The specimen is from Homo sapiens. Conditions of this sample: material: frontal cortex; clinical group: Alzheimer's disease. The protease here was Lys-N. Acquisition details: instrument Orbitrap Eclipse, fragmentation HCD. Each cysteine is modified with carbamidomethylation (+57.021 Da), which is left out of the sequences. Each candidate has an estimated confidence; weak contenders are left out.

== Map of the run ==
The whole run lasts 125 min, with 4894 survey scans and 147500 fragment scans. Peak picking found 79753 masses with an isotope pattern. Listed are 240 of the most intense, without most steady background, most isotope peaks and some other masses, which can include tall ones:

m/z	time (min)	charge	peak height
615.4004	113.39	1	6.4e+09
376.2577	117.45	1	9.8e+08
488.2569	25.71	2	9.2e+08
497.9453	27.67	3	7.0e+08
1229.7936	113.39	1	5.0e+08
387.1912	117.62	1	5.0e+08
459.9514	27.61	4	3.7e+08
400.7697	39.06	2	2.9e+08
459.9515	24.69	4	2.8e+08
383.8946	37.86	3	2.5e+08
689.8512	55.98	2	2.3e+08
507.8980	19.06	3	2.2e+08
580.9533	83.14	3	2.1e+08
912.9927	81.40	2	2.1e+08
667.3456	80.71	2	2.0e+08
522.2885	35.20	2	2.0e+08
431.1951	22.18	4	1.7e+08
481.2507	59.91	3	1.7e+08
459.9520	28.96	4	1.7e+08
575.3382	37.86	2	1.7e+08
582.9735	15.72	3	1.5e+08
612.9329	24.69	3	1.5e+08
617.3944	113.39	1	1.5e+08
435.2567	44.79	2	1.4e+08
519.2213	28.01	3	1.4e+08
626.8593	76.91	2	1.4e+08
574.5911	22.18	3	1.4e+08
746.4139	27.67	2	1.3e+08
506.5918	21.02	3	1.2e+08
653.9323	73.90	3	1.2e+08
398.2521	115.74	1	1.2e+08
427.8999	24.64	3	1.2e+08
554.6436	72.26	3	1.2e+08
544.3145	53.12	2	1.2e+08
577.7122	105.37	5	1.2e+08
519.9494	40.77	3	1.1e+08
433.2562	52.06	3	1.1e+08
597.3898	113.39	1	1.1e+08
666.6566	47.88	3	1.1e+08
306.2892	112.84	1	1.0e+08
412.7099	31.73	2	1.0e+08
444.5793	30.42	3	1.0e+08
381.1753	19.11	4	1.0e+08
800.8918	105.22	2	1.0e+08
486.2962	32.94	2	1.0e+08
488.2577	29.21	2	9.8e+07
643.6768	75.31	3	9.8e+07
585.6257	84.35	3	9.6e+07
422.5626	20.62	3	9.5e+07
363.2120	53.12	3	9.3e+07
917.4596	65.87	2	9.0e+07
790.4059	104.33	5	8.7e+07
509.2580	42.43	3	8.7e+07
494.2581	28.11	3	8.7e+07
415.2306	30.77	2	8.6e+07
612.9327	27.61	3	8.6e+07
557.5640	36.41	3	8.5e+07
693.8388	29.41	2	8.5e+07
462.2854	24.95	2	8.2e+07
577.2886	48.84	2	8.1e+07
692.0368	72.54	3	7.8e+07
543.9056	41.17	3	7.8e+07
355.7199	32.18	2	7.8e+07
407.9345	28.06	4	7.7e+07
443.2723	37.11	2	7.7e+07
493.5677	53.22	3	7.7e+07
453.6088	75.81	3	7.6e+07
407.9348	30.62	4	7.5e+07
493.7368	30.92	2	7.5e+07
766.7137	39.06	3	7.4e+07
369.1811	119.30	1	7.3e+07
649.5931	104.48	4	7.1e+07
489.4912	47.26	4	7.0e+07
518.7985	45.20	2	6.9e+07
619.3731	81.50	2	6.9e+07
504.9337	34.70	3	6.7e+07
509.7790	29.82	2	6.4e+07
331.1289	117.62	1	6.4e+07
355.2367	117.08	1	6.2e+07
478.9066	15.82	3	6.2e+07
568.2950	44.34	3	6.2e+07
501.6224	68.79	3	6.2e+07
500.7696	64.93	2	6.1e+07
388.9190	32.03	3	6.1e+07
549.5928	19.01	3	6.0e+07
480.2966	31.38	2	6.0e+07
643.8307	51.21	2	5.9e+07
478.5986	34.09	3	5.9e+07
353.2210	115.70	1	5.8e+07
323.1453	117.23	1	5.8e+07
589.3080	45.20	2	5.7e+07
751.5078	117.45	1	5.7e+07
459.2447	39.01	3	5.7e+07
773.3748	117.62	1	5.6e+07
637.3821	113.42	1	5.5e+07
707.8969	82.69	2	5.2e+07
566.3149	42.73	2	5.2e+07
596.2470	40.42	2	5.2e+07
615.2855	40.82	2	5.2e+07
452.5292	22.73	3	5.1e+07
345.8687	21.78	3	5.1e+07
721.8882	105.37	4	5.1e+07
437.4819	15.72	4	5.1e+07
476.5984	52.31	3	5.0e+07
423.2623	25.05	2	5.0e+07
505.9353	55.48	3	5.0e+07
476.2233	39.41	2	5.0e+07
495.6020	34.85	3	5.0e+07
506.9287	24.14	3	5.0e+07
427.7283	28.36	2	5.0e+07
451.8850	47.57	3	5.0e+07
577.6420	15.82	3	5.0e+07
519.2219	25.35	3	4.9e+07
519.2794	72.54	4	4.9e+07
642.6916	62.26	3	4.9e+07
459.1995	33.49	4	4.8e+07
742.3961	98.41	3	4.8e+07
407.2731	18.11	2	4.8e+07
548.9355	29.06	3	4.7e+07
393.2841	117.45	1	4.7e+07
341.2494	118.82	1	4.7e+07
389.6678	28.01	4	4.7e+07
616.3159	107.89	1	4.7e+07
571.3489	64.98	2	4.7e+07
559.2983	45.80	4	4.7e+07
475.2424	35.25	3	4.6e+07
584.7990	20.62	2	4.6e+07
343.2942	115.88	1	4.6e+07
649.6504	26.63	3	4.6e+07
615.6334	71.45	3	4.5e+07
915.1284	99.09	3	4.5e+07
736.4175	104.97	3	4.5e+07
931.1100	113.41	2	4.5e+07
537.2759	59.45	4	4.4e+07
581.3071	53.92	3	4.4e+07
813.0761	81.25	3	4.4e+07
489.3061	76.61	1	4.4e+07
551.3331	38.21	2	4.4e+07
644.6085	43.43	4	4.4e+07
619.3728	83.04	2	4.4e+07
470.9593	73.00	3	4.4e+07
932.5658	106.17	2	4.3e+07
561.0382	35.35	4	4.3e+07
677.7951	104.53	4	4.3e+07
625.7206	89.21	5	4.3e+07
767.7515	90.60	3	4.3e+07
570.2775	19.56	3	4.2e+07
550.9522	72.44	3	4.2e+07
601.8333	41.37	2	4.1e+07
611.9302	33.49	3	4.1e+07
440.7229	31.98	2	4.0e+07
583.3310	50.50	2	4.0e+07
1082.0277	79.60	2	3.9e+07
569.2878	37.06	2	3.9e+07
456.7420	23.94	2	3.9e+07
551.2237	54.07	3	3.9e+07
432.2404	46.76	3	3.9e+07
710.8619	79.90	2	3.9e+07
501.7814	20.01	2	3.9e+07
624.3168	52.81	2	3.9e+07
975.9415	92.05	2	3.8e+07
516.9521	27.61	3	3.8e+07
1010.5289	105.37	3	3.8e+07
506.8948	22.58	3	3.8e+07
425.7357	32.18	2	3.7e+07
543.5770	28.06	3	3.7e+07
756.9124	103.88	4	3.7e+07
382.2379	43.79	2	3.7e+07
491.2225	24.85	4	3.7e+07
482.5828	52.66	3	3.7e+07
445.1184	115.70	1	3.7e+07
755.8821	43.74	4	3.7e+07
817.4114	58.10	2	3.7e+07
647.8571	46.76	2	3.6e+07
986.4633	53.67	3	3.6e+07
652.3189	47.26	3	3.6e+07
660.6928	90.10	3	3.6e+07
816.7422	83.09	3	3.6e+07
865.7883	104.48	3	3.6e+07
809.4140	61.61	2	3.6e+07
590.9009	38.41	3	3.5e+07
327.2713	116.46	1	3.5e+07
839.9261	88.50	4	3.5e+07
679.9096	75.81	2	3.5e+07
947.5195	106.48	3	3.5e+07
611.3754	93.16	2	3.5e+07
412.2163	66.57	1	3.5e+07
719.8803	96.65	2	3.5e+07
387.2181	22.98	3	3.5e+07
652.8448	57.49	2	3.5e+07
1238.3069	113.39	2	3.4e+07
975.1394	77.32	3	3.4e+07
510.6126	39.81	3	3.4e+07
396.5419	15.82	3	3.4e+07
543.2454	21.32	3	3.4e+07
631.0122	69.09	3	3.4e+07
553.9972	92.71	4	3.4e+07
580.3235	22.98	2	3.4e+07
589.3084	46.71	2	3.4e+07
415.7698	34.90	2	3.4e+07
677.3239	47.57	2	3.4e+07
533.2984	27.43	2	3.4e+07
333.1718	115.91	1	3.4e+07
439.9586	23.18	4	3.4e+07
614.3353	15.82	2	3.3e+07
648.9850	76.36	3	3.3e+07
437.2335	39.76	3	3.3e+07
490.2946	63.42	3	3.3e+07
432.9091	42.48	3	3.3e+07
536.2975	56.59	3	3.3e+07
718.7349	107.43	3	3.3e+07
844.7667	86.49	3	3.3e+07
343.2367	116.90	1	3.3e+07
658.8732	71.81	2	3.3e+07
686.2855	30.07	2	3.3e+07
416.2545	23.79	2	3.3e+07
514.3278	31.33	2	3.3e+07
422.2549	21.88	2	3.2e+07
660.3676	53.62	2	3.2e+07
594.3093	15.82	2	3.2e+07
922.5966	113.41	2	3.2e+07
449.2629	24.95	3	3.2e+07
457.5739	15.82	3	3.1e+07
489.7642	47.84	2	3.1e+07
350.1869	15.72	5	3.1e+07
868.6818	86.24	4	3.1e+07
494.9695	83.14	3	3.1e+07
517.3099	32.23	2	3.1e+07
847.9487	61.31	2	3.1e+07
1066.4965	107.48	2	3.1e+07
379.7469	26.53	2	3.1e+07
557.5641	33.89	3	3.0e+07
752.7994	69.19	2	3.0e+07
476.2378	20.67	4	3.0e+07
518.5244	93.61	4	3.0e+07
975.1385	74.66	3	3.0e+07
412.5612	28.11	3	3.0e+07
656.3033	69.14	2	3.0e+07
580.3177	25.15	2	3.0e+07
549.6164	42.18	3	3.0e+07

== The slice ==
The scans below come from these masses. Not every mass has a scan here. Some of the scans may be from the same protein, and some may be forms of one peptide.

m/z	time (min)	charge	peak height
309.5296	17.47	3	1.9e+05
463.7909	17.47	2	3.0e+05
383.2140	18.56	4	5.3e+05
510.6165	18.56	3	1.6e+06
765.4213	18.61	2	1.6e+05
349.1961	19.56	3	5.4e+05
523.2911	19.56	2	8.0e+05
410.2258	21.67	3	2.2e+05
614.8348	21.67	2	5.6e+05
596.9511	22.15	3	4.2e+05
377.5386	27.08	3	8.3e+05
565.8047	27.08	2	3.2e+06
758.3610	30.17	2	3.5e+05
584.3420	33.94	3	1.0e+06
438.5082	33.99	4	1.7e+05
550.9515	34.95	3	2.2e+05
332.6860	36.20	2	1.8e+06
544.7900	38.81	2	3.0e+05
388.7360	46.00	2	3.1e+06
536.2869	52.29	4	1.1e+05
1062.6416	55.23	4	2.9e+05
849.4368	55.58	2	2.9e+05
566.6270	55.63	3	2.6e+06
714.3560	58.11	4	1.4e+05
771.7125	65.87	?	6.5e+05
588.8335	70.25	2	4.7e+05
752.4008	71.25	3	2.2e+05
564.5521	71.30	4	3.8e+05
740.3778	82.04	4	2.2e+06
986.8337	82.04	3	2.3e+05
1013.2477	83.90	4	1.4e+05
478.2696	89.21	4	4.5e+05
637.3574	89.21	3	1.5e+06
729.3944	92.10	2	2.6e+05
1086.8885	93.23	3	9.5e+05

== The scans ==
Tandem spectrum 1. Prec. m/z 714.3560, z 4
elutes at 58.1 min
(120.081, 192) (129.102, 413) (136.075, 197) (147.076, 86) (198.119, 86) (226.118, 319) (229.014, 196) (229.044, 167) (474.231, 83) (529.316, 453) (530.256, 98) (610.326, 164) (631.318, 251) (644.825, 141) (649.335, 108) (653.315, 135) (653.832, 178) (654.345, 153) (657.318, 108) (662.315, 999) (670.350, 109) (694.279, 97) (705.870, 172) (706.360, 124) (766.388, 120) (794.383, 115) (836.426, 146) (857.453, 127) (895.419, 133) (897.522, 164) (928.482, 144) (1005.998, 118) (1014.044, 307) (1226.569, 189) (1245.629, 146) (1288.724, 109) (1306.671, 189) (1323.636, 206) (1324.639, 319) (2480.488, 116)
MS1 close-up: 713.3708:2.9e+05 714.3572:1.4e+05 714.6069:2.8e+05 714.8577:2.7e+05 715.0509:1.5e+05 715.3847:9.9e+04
Peptide call: KLGHPEALSAGTGSPQPPSFTYAQQRE
How sure: 0.90
Ion assignments:
631.318 → y5
794.383 → y6 +Y
895.419 → y7 +T
1226.569 → y10 +PSF
1323.636 → y11 +P
662.315 → y11^2
610.326 → b13^2
1306.671 → b14 +S
653.832 → b14^2
766.388 → b16^2 +PQ
653.315 → y11-18^2
644.825 → b14-18^2
226.118 → internal PQ
530.256 → internal PPSFT
120.081 → Imm-F
136.075 → Imm-Y
1324.639 → y11+i

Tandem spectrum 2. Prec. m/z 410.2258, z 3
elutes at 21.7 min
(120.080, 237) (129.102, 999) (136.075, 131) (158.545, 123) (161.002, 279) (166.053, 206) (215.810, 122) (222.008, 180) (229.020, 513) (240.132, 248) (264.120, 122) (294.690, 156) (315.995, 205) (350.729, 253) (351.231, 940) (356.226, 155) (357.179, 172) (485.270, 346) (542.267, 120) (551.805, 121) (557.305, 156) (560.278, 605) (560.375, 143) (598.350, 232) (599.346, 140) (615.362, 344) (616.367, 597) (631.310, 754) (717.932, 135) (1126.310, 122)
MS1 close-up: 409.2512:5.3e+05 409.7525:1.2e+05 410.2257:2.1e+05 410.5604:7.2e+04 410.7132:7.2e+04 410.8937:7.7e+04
Peptide call: KQVEIAQREGA
How sure: 0.90
Ion assignments:
560.278 → y5
631.310 → y6 +A
356.226 → b3 +KQV
485.270 → b4 +E
598.350 → b5 +I
542.267 → y5-18
240.132 → b2-17

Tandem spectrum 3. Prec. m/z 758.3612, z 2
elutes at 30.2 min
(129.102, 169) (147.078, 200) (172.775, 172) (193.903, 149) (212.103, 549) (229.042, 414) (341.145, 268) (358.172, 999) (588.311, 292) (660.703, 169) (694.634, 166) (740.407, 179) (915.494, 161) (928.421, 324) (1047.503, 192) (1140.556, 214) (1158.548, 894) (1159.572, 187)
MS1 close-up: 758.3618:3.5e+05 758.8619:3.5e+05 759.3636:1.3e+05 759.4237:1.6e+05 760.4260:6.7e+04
Peptide call: KFSPGAPGGSGSQPNQ
How sure: 0.60
Ion assignments:
147.078 → y1 +Q
358.172 → y3 +PN
928.421 → y10
588.311 → b6
1158.548 → b13
341.145 → y3-17
1140.556 → b13-18
212.103 → internal PN

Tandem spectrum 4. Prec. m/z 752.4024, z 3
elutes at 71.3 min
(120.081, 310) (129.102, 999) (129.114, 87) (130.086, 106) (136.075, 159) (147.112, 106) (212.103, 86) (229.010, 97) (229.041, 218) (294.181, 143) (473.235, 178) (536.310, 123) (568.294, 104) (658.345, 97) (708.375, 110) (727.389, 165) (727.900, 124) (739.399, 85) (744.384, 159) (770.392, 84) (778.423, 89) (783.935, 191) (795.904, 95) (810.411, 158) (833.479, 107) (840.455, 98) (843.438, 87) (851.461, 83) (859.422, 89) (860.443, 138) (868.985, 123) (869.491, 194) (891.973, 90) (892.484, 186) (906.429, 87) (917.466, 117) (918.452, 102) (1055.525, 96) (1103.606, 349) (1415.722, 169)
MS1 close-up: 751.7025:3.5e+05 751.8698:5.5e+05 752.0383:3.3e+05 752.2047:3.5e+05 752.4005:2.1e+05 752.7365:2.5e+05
Peptide call: KTQDPAKAPNTPDILEIEFK
How sure: 0.90
Ion assignments:
147.112 → y1 +K
294.181 → y2 +F
536.310 → y4 +IE
778.423 → y6 +LE
1103.606 → y9 +PDI
1415.722 → y12 +PNT
708.375 → y12^2
891.973 → y16^2
473.235 → b4
840.455 → b8
739.399 → b14^2
860.443 → b16^2 +LE
129.102 → y1-18
130.086 → y1-17
1055.525 → y19-17^2
568.294 → b11-17^2
120.081 → Imm-F

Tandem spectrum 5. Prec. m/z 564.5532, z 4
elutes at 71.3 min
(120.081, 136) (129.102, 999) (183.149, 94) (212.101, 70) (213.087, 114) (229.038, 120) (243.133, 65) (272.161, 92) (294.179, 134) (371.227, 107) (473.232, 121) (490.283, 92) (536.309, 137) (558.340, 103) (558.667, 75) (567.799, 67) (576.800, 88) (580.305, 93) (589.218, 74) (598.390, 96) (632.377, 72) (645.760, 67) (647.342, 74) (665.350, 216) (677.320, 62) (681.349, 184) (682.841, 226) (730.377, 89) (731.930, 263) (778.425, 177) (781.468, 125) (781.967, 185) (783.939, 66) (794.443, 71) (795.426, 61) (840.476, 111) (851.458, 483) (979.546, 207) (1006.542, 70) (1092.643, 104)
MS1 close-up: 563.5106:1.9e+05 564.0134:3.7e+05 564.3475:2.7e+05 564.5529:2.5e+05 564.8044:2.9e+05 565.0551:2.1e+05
The same neutral mass as scan 4, at another charge and at about the same time. The peaks in common include scan 4's b4, y2, y4 and y6.
Peptide call: KTQDPAKAPNTPDILEIEFK
How sure: 0.90
Ion assignments:
294.179 → y2 +FK
536.309 → y4 +IE
665.350 → y5 +E
778.425 → y6 +L
1006.542 → y8 +DI
473.232 → b4
576.800 → b11^2
682.841 → b13^2 +PD
129.102 → y1-18
647.342 → y5-18
567.799 → b11-18^2
730.377 → b14-18^2
120.081 → Imm-F
Probable second peptide in the scan: KVSIAVIKGLTYLRE (3+), giving y4 580.305, b6 598.390, y5 681.349, y7 851.458, y8 979.546, y9 1092.643

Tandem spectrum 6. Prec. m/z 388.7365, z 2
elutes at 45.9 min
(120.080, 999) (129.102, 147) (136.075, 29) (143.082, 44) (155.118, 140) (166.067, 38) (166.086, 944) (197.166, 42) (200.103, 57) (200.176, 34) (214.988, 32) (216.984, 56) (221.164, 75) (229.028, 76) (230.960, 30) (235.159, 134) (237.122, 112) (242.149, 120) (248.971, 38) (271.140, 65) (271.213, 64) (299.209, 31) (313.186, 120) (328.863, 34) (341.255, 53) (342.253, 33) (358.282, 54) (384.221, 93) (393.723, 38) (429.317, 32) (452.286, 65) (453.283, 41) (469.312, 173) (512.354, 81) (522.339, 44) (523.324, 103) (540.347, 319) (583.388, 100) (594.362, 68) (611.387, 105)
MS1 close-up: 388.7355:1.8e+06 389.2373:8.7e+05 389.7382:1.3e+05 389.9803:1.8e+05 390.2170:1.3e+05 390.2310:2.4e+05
Peptide call: KVLQAAF
How sure: 0.75
Ion assignments:
166.086 → y1 +F
237.122 → y2 +A
341.255 → b3 +KVL
469.312 → b4 +Q
235.159 → b4^2
540.347 → b5 +A
611.387 → b6 +A
452.286 → b4-17
522.339 → b5-18
523.324 → b5-17
594.362 → b6-17
200.176 → a2
512.354 → a5
583.388 → a6
143.082 → internal AA
200.103 → internal QA
242.149 → internal LQ
271.140 → internal QAA
313.186 → internal LQA
384.221 → internal LQAA
120.080 → Imm-F

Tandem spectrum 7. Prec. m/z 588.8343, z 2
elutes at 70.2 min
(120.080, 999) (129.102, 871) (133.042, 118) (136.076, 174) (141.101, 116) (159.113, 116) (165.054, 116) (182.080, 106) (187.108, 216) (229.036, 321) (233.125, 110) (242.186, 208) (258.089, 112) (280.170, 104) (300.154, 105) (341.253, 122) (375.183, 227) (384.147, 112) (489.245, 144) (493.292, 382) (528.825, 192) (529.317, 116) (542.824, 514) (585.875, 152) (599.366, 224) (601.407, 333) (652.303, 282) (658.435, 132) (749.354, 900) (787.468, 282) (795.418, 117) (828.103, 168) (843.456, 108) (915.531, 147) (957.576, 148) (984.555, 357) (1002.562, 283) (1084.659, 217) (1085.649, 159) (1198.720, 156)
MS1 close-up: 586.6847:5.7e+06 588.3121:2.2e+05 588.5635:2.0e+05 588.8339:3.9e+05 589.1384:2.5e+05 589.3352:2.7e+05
Peptide call: KLVFLGEQSVG
How sure: 0.99
Ion assignments:
242.186 → b2 +KL
341.253 → b3 +V
601.407 → b5 +FL
658.435 → b6 +G
787.468 → b7 +E
915.531 → b8 +Q
1002.562 → b9 +S
984.555 → b9-18
300.154 → internal LGE
120.080 → Imm-F

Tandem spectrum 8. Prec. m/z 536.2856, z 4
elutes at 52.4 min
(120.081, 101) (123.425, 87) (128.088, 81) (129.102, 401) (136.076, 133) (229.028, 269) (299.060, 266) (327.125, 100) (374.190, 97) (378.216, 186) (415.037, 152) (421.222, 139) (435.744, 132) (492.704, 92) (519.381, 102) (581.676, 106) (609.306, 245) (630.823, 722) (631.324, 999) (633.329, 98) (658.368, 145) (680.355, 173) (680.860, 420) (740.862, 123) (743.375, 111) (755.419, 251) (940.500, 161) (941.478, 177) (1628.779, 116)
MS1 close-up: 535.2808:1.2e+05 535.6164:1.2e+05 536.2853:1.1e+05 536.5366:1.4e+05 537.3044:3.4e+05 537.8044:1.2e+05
Peptide call: KNMQTSGRLSNVAPPCILR
How sure: 0.60
Ion assignments:
658.368 → y5
755.419 → y6 +P
378.216 → y6^2
374.190 → b3 +KNM
609.306 → b11^2
941.478 → y17-18^2

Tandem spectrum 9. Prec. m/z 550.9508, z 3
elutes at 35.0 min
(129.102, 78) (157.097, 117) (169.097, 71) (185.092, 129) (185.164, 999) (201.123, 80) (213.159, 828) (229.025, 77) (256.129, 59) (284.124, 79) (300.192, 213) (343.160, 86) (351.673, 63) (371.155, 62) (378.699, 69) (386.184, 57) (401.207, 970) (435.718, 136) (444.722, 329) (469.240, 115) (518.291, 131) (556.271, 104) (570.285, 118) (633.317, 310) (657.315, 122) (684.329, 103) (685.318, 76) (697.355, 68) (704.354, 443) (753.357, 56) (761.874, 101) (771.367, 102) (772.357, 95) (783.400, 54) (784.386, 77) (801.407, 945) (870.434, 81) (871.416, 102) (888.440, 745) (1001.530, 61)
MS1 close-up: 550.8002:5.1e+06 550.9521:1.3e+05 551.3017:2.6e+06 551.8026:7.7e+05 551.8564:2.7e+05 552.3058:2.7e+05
Peptide call: KAGAPPPSGSAVSTAPQQ
How sure: 0.60
Ion assignments:
801.407 → y8
888.440 → y9 +S
783.400 → y8-18
784.386 → y8-17
870.434 → y9-18
871.416 → y9-17

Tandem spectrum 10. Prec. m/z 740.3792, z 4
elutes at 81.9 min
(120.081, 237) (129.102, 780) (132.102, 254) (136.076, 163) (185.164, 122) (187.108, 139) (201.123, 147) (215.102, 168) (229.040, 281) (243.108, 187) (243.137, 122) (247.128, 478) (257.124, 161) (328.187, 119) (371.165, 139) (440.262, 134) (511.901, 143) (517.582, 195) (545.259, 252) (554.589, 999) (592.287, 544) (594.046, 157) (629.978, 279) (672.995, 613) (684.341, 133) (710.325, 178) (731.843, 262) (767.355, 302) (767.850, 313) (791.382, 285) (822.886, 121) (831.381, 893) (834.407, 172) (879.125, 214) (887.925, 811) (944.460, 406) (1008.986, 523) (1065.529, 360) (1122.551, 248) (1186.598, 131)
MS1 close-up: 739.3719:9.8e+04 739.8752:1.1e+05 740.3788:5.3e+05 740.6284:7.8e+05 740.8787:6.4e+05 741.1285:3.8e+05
Peptide call: KNPPSARN[+0.9840]GGHETDAQILELNQQLVDL
How sure: 0.75
Runners-up: KN[+0.9840]PPSARNGGHETDAQILELNQQLVDL (confidence 0.10)
Ion assignments, assuming the first:
132.102 → y1 +L
247.128 → y2 +D
731.843 → b14^2
767.355 → b15^2 +A
511.901 → b15^3
831.381 → b16^2 +Q
554.589 → b16^3
887.925 → b17^2 +I
592.287 → b17^3
944.460 → b18^2 +L
629.978 → b18^3
1008.986 → b19^2 +E
672.995 → b19^3
1065.529 → b20^2 +L
1122.551 → b21^2 +N
1186.598 → b22^2 +Q
791.382 → b22^3
328.187 → y3-18
187.108 → internal VD-28
215.102 → internal VD
243.108 → internal NQ
257.124 → internal QQ
371.165 → internal NQQ
767.850 → b15^2+i

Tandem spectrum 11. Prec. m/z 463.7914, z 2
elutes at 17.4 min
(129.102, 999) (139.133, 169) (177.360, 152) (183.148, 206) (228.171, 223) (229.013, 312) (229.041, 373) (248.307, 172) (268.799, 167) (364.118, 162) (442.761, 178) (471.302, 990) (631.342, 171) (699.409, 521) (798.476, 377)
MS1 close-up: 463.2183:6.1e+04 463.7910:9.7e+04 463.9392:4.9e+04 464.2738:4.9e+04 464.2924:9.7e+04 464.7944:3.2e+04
Peptide call: KVIDPKRA
How sure: 0.90
Ion assignments:
471.302 → y4
699.409 → y6 +ID
798.476 → y7 +V
228.171 → b2 +KV

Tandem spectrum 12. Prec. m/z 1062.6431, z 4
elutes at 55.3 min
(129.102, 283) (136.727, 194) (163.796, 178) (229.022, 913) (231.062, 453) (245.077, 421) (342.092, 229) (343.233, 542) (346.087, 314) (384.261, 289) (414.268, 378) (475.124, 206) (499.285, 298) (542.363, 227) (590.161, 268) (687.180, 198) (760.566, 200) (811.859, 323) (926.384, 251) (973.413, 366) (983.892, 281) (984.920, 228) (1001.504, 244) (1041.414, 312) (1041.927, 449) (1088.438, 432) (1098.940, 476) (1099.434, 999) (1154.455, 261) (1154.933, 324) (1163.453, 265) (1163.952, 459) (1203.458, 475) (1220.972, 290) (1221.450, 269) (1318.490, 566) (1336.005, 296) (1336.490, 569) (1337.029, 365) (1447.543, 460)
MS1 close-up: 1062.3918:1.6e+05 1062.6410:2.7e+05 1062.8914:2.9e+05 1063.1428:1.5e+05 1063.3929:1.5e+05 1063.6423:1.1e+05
Peptide call: KLAADEDDDDDDEEDDDEDDDDDDFDDEEAEEKAPVK with an M+1 precursor
How sure: 0.90
Ion assignments:
343.233 → y3 +PVK
414.268 → y4 +A
542.363 → y5 +K
926.384 → y16^2
983.892 → y17^2 +D
1041.414 → y18^2 +D
1098.940 → y19^2 +D
1163.453 → y20^2 +E
1220.972 → y21^2 +D
1336.005 → y23^2 +DD
384.261 → b4
499.285 → b5 +D
973.413 → b9
1088.438 → b10 +D
1203.458 → b11 +D
1318.490 → b12 +D
1447.543 → b13 +E
129.102 → y1-18
1154.455 → y20-18^2
1154.933 → y20-17^2
231.062 → internal DD
245.077 → internal DE
346.087 → internal DDD
1099.434 → y19^2+i
1163.952 → y20^2+i

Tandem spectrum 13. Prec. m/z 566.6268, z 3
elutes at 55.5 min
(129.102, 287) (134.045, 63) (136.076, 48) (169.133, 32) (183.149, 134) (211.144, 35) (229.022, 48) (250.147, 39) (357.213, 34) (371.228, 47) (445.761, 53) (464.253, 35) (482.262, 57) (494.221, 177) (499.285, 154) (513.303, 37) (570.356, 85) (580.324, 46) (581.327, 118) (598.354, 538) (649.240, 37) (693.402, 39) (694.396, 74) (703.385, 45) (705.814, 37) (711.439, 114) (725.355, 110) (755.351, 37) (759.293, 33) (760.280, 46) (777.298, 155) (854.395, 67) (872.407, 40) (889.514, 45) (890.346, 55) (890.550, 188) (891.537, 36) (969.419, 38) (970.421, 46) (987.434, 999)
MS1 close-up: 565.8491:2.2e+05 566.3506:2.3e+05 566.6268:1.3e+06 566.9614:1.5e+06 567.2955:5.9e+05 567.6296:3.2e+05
Peptide call: KEIQVIPLQRDDED
How sure: 0.99
Ion assignments:
134.045 → y1 +D
649.240 → y5
777.298 → y6 +Q
987.434 → y8 +PL
494.221 → y8^2
371.228 → b3 +KEI
499.285 → b4 +Q
250.147 → b4^2
598.354 → b5 +V
711.439 → b6 +I
759.293 → y6-18
760.280 → y6-17
969.419 → y8-18
482.262 → b4-17
581.327 → b5-17
570.356 → a5
183.149 → internal IP-28
211.144 → internal IP
725.355 → internal PLQRDD
970.421 → y8-18+i

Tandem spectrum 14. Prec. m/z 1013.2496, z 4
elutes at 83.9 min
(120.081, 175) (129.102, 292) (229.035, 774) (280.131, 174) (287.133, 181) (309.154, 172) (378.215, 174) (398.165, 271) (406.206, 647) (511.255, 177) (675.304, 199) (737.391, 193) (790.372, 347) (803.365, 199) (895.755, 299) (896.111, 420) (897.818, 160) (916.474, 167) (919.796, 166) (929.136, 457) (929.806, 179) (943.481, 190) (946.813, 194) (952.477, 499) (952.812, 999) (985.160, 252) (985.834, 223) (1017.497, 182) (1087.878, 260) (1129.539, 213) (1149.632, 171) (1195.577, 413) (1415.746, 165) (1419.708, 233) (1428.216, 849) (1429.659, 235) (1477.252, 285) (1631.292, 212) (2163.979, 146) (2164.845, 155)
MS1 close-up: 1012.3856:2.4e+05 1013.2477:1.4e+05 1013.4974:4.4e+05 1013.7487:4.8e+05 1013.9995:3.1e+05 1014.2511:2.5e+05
Peptide call: KKFFDANYDGKDYNPLLARQGQDVAPPPNPGDQIFN
How sure: 0.60
Ion assignments:
280.131 → y2 +FN
790.372 → y7
1195.577 → y11
129.102 → b2^2 +KK
737.391 → b6
1129.539 → b9 +NYD
1429.659 → b12 +GKD
1428.216 → b25^2
952.477 → b25^3
675.304 → y6-18
1419.708 → b25-17^2
309.154 → internal PPN
398.165 → internal PGDQ
406.206 → internal PPPN
511.255 → internal PGDQI
120.081 → Imm-F
952.812 → b25^3+i

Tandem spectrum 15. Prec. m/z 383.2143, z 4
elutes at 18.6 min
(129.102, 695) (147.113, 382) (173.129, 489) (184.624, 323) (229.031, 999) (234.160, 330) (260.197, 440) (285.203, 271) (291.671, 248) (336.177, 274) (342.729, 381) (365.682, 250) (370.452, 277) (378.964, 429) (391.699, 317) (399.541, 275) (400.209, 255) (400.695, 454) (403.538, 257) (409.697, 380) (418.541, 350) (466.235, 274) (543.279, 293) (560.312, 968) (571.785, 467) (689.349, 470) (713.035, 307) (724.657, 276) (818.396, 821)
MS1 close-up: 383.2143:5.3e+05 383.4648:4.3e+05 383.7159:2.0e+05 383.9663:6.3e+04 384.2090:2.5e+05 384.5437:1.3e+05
Peptide call: KRQVSIEEGERKA
How sure: 0.90
Ion assignments:
560.312 → y5
689.349 → y6 +E
818.396 → y7 +E
409.697 → y7^2
466.235 → y8^2 +I
285.203 → b2 +KR
543.279 → y5-17
336.177 → y6-18^2
400.695 → y7-18^2
291.671 → b5-17^2
378.964 → precursor-17^4

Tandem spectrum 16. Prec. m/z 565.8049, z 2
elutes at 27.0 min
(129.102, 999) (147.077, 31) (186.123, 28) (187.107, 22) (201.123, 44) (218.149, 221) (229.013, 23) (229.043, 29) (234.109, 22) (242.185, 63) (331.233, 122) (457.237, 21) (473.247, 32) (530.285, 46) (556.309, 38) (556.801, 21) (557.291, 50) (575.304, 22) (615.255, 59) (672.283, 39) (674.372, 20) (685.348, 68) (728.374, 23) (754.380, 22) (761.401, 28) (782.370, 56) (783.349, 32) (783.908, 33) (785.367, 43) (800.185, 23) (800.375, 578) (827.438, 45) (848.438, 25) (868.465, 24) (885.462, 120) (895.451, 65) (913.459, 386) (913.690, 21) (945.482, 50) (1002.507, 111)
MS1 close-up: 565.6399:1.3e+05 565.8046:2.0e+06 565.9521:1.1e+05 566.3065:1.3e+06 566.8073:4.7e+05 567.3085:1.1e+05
Peptide call: KGPSSVEDIKA
How sure: 0.99
Ion assignments:
218.149 → y2 +KA
331.233 → y3 +I
575.304 → y5 +ED
674.372 → y6 +V
761.401 → y7 +S
848.438 → y8 +S
945.482 → y9 +P
473.247 → y9^2
1002.507 → y10 +G
186.123 → b2 +KG
457.237 → b5 +PSS
556.309 → b6 +V
685.348 → b7 +E
800.375 → b8 +D
913.459 → b9 +I
201.123 → y2-17
782.370 → b8-18
783.349 → b8-17
895.451 → b9-18
885.462 → a9
556.801 → precursor-18^2
557.291 → precursor-17^2
187.107 → internal SV
242.185 → internal IK

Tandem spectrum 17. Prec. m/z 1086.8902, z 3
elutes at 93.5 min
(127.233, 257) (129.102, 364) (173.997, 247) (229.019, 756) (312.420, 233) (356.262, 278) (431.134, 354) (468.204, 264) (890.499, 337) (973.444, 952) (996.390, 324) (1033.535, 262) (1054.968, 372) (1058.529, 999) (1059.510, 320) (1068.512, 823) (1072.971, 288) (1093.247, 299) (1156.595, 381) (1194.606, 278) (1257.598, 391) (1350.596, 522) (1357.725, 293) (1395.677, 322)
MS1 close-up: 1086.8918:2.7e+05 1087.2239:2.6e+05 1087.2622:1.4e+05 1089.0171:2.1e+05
Peptide call: not identified

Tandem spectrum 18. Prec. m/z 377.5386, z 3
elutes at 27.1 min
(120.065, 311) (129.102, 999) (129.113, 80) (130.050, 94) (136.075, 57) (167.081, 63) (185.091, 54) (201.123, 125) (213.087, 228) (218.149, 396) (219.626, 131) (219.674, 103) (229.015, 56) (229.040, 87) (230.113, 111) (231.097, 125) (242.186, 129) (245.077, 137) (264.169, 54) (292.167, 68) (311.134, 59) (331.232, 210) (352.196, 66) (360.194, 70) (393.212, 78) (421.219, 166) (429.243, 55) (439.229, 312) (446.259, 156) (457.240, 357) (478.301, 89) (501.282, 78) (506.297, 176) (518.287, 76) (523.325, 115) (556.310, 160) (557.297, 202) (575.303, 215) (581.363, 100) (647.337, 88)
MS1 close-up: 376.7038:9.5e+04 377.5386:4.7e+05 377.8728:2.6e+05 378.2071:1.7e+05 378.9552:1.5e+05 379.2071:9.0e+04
Same neutral mass as scan 16, at another charge and at about the same time. The peaks in common include that scan's b5, b6, y2, y3 and y5.
Peptide call: KGPSSVEDIKA
How sure: 0.99
Ion assignments:
218.149 → y2 +KA
331.232 → y3 +I
446.259 → y4 +D
575.303 → y5 +E
457.240 → b5
556.310 → b6 +V
201.123 → y2-17
557.297 → y5-18
352.196 → b4-18
439.229 → b5-18
429.243 → a5

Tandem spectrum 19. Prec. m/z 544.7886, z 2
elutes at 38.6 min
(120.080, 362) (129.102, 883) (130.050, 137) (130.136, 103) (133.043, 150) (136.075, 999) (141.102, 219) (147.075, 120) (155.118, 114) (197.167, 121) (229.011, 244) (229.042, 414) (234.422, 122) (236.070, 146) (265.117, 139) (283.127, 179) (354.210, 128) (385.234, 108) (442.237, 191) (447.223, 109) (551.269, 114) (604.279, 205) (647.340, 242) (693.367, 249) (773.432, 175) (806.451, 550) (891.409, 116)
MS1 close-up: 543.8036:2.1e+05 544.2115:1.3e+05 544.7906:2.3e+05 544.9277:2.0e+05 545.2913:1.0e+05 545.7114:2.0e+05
Peptide call: KNQAPPGLYT
How sure: 0.90
Ion assignments:
283.127 → y2 +YT
647.340 → y6
442.237 → b4
693.367 → b7 +PPG
806.451 → b8 +L
265.117 → y2-18
136.075 → Imm-Y

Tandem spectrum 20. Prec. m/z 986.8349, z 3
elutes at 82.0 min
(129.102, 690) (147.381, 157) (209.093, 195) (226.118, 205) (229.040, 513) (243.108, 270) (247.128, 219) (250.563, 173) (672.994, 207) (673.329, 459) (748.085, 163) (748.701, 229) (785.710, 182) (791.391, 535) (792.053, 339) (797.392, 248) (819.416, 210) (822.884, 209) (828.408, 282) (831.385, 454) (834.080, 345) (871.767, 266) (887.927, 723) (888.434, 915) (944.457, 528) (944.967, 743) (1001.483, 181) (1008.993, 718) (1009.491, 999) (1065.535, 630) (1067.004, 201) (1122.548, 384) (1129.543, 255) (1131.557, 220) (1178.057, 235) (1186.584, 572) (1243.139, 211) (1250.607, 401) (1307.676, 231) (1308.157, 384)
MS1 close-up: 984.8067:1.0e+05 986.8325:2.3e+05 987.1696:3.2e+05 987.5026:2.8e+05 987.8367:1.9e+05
Peptide call: KNPPSARN[+0.9840]GGHETDAQILELNQQLVDL
How sure: 0.75
Runners-up: KN[+0.9840]PPSARNGGHETDAQILELNQQLVDL (confidence 0.05)
Ion assignments, assuming the first:
247.128 → y2 +DL
831.385 → b16^2
887.927 → b17^2 +I
944.457 → b18^2 +L
1008.993 → b19^2 +E
1065.535 → b20^2 +L
1122.548 → b21^2 +N
1186.584 → b22^2 +Q
1250.607 → b23^2 +Q
226.118 → b2-17
822.884 → b16-17^2
1178.057 → b22-17^2
888.434 → b17^2+i
1009.491 → b19^2+i

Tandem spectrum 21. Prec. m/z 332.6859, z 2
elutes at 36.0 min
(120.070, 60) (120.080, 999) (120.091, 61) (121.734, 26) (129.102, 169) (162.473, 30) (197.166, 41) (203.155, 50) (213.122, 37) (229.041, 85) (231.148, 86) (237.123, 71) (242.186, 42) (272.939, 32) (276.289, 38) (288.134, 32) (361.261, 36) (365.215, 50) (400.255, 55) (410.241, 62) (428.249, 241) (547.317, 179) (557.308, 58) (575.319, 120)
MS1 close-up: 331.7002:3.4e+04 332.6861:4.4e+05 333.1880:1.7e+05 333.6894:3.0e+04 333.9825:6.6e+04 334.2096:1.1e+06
Peptide call: no confident match

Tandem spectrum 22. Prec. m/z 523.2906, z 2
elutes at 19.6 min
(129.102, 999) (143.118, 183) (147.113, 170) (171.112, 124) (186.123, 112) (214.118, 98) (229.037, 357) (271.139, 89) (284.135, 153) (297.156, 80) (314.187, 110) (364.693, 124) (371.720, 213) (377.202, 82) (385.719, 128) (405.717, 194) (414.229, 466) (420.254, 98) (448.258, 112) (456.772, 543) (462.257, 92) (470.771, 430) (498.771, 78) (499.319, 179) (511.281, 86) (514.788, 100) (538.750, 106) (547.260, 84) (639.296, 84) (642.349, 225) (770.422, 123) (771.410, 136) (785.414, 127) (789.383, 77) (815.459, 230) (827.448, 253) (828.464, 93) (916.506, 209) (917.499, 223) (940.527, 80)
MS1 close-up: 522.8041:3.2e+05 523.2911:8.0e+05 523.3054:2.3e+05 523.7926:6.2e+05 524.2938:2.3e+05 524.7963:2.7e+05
Peptide call: KKYHNVGLS
How sure: 0.99
Ion assignments:
789.383 → y7
917.499 → y8 +K
420.254 → b3 +KKY
770.422 → b6 +HNV
385.719 → b6^2
827.448 → b7 +G
414.229 → b7^2
940.527 → b8 +L
470.771 → b8^2
377.202 → b6-17^2
405.717 → b7-17^2
462.257 → b8-17^2
514.788 → precursor-17^2
271.139 → internal NVG

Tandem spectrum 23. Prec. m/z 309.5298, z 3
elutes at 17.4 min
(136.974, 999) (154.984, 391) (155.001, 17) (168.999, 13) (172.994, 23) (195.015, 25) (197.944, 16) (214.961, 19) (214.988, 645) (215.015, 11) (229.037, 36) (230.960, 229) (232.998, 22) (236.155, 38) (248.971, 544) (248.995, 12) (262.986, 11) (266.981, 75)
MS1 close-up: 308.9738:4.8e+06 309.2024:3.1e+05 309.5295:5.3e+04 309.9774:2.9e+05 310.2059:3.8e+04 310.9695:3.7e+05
Peptide call: KVIDPKRA
How sure: 0.60
Ion assignments:
236.155 → y4^2

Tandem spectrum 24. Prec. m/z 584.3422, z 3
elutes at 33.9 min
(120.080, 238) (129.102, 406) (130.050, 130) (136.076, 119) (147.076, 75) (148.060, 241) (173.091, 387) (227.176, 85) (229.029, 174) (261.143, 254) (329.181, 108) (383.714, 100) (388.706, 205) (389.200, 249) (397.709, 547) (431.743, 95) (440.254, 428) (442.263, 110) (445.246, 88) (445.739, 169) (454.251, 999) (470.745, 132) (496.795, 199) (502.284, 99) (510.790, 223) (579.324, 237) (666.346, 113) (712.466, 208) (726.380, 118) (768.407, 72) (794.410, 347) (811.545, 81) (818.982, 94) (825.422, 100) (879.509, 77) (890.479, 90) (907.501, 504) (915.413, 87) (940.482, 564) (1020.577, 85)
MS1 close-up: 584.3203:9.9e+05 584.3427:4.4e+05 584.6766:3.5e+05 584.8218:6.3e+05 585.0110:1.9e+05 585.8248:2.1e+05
Peptide call: KKLIGTAVPQRTSPTGP
How sure: 0.90
Ion assignments:
173.091 → y2 +GP
940.482 → y9
470.745 → y9^2
129.102 → b2^2 +KK
712.466 → b7
811.545 → b8 +V
825.422 → y8-18
Probable second peptide in the scan: KEAIHSQLLE (2+), giving y1 148.060, y2 261.143, b3 329.181, b4 442.263, y4 502.284, b5 579.324, y6 726.380, b7 794.410, b8 907.501, b9 1020.577

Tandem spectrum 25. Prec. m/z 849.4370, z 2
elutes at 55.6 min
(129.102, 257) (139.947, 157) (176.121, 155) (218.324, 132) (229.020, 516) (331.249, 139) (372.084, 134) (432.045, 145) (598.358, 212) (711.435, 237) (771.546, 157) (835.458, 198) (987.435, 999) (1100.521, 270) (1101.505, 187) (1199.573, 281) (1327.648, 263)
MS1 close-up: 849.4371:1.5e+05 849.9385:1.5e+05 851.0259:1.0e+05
Same neutral mass as scan 13, at another charge and at about the same time. Recurring here: scan 13's b5, b6 and y8.
Peptide call: KEIQVIPLQRDDED
How sure: 0.90
Ion assignments:
987.435 → y8
1100.521 → y9 +I
1199.573 → y10 +V
1327.648 → y11 +Q
598.358 → b5
711.435 → b6 +I

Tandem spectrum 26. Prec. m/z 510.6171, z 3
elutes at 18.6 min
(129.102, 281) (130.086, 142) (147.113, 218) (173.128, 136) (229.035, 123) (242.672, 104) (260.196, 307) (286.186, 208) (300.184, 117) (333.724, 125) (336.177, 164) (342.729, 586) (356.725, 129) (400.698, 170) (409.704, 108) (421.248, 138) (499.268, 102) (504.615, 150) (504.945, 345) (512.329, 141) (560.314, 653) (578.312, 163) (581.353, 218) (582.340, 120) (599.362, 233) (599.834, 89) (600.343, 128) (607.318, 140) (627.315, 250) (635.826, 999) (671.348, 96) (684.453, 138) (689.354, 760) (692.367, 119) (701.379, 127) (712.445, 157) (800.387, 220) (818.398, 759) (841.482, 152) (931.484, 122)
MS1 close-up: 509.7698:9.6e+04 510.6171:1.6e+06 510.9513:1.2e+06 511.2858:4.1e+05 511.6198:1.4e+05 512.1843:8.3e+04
Same neutral mass as scan 15, in a different charge state and at about the same time. Recurring here: that scan's y5, y6, y7 and y7^2.
Peptide call: KRQVSIEEGERKA
How sure: 0.99
Ion assignments:
560.314 → y5
689.354 → y6 +E
818.398 → y7 +E
409.704 → y7^2
931.484 → y8 +I
701.379 → y12^2
512.329 → b4
599.362 → b5 +S
300.184 → b5^2
712.445 → b6 +I
356.725 → b6^2
841.482 → b7 +E
421.248 → b7^2
671.348 → y6-18
336.177 → y6-18^2
800.387 → y7-18
400.698 → y7-18^2
692.367 → y12-18^2
581.353 → b5-18
582.340 → b5-17
684.453 → a6
504.615 → precursor-18^3
504.945 → precursor-17^3

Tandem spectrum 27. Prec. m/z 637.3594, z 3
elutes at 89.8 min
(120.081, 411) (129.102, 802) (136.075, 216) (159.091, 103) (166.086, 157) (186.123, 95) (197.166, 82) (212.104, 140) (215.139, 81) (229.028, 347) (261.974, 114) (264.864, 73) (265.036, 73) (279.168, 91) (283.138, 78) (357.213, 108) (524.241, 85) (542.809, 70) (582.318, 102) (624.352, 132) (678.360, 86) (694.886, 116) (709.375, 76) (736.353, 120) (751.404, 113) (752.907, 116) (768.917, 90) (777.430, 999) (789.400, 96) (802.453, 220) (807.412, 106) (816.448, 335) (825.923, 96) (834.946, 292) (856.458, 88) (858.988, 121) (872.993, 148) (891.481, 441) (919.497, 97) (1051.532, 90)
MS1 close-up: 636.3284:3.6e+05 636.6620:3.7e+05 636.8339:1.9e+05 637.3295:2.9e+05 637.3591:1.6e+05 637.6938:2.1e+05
Peptide call: KLDPITGRSRGFGFVLF
How sure: 0.90
Ion assignments:
166.086 → y1 +F
279.168 → y2 +L
582.318 → y5 +GFV
777.430 → y14^2
834.946 → y15^2 +D
891.481 → y16^2 +L
357.213 → b3 +KLD
816.448 → b15^2
872.993 → b16^2 +L
768.917 → y14-17^2
215.139 → internal IT
120.081 → Imm-F

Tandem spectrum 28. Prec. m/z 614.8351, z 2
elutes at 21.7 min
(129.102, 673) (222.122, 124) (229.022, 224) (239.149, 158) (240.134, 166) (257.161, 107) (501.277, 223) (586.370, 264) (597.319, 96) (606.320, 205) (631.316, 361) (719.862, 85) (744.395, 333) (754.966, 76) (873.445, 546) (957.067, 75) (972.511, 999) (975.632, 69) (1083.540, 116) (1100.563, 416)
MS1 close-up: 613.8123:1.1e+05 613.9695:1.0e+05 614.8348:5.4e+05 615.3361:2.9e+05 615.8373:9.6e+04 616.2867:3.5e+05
Peptide call: KQVEIAQREGA
How sure: 0.99
Ion assignments:
631.316 → y6
744.395 → y7 +I
873.445 → y8 +E
972.511 → y9 +V
1100.563 → y10 +Q
257.161 → b2 +KQ
1083.540 → y10-17
239.149 → b2-18
240.134 → b2-17
606.320 → precursor-17^2

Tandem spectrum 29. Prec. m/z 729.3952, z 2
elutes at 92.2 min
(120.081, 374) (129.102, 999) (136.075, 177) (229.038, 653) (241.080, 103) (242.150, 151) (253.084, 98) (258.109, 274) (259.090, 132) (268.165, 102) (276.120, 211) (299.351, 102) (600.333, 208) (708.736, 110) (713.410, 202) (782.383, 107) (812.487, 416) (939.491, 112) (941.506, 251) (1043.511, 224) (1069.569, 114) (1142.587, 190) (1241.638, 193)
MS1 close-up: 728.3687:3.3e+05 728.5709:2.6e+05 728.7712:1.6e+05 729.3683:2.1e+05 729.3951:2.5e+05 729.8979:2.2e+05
Peptide call: KATLADIVEQLQE
How sure: 0.90
Ion assignments:
276.120 → y2 +QE
600.333 → b6
713.410 → b7 +I
812.487 → b8 +V
1069.569 → b10 +EQ
258.109 → y2-18
259.090 → y2-17
1241.638 → y11-17

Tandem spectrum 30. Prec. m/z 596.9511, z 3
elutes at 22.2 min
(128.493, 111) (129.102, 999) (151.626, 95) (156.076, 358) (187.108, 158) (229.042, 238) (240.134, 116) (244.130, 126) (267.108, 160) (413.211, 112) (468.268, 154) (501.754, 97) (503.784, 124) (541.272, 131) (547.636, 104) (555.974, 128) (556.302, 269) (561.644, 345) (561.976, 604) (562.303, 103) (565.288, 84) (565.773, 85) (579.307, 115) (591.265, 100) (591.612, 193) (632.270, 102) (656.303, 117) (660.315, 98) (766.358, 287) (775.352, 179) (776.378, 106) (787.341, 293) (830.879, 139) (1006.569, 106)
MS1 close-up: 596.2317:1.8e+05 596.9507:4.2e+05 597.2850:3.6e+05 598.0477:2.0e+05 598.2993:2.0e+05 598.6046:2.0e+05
Peptide call: KESESVDKVMDQKEH
How sure: 0.99
Ion assignments:
156.076 → y1 +H
413.211 → y3 +KE
541.272 → y4 +Q
656.303 → y5 +D
787.341 → y6 +M
766.358 → y13^2
830.879 → y14^2 +E
660.315 → b6
775.352 → b7 +D
501.754 → b9^2 +KV
267.108 → y2-18
240.134 → b2-18

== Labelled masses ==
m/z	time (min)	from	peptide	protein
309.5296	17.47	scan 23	KVIDPKRA (uncertain)	HNRNPD, if the peptide is right
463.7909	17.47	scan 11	KVIDPKRA	HNRNPD
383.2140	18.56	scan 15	KRQVSIEEGERKA	RAB6A (or a close relative)
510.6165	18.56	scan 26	KRQVSIEEGERKA	RAB6A (or a close relative)
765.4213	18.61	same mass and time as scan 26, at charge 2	KRQVSIEEGERKA	RAB6A (or a close relative)
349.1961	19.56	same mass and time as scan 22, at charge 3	KKYHNVGLS	HNRNPD
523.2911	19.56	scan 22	KKYHNVGLS	HNRNPD
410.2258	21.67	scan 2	KQVEIAQREGA	ASS1
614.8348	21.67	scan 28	KQVEIAQREGA	ASS1
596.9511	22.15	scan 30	KESESVDKVMDQKEH	HNRNPD
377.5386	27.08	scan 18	KGPSSVEDIKA	NPM1
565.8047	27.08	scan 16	KGPSSVEDIKA	NPM1
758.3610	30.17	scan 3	KFSPGAPGGSGSQPNQ (uncertain)	ZYX, if the peptide is right
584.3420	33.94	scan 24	KKLIGTAVPQRTSPTGP	MAPRE3
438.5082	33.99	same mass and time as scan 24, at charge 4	KKLIGTAVPQRTSPTGP	MAPRE3
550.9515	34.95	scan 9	KAGAPPPSGSAVSTAPQQ (uncertain)	SRPK2, if the peptide is right
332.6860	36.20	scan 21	unknown	-
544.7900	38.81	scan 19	KNQAPPGLYT	ASS1
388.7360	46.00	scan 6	KVLQAAF (uncertain)	MAPRE3, if the peptide is right
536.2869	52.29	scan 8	KNMQTSGRLSNVAPPCILR (uncertain)	MAPRE3, if the peptide is right
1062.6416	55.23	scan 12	KLAADEDDDDDDEEDDDEDDDDDDFDDEEAEEKAPVK with an M+1 precursor	NPM1
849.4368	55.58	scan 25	KEIQVIPLQRDDED	IMPA1
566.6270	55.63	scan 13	KEIQVIPLQRDDED	IMPA1
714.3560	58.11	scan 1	KLGHPEALSAGTGSPQPPSFTYAQQRE	ZYX
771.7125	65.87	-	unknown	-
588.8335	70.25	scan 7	KLVFLGEQSVG	RAB6A (or a close relative)
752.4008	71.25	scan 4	KTQDPAKAPNTPDILEIEFK	ASS1
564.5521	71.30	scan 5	KTQDPAKAPNTPDILEIEFK	ASS1
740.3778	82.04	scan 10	KNPPSARN[+0.9840]GGHETDAQILELNQQLVDL (site uncertain)	MAPRE3
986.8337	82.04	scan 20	KNPPSARN[+0.9840]GGHETDAQILELNQQLVDL (uncertain)	MAPRE3, if the peptide is right
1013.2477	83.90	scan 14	KKFFDANYDGKDYNPLLARQGQDVAPPPNPGDQIFN (uncertain)	MAPRE3, if the peptide is right
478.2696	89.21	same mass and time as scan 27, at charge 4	KLDPITGRSRGFGFVLF	HNRNPD
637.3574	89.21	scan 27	KLDPITGRSRGFGFVLF	HNRNPD
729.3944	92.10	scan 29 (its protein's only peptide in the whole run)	KATLADIVEQLQE	SPTBN4 (rests on one peptide)
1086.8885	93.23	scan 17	unknown	-

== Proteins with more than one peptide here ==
- Scans 2, 4, 5, 19 and 28: 3 peptides of Argininosuccinate synthase (ASS1, P00966). These scans cover residues 101-111 and 199-228 of its 412 residues.
- Scans 7, 15 and 26: 2 peptides of Ras-related protein Rab-6A (RAB6A, P20340). These scans cover residues 15-25 and 133-145 of its 208 residues. Each could also come from a close relative.
- Scans 10 and 24: 2 peptides of Microtubule-associated protein RP/EB family member 3 (MAPRE3, Q9UPY8). These scans cover residues 150-166 and 186-212 of its 281 residues. Scans 6, 8, 14 and 20 may belong here too.
- Scans 11, 22, 27 and 30: 4 peptides of Heterogeneous nuclear ribonucleoprotein D0 (HNRNPD, Q14103). These scans cover residues 129-160, 165-172 and 242-250 of its 355 residues. Scan 23 may belong here too.
- Scans 12, 16 and 18: 2 peptides of Nucleophosmin (NPM1, P06748). These scans cover residues 157-193 and 239-249 of its 294 residues.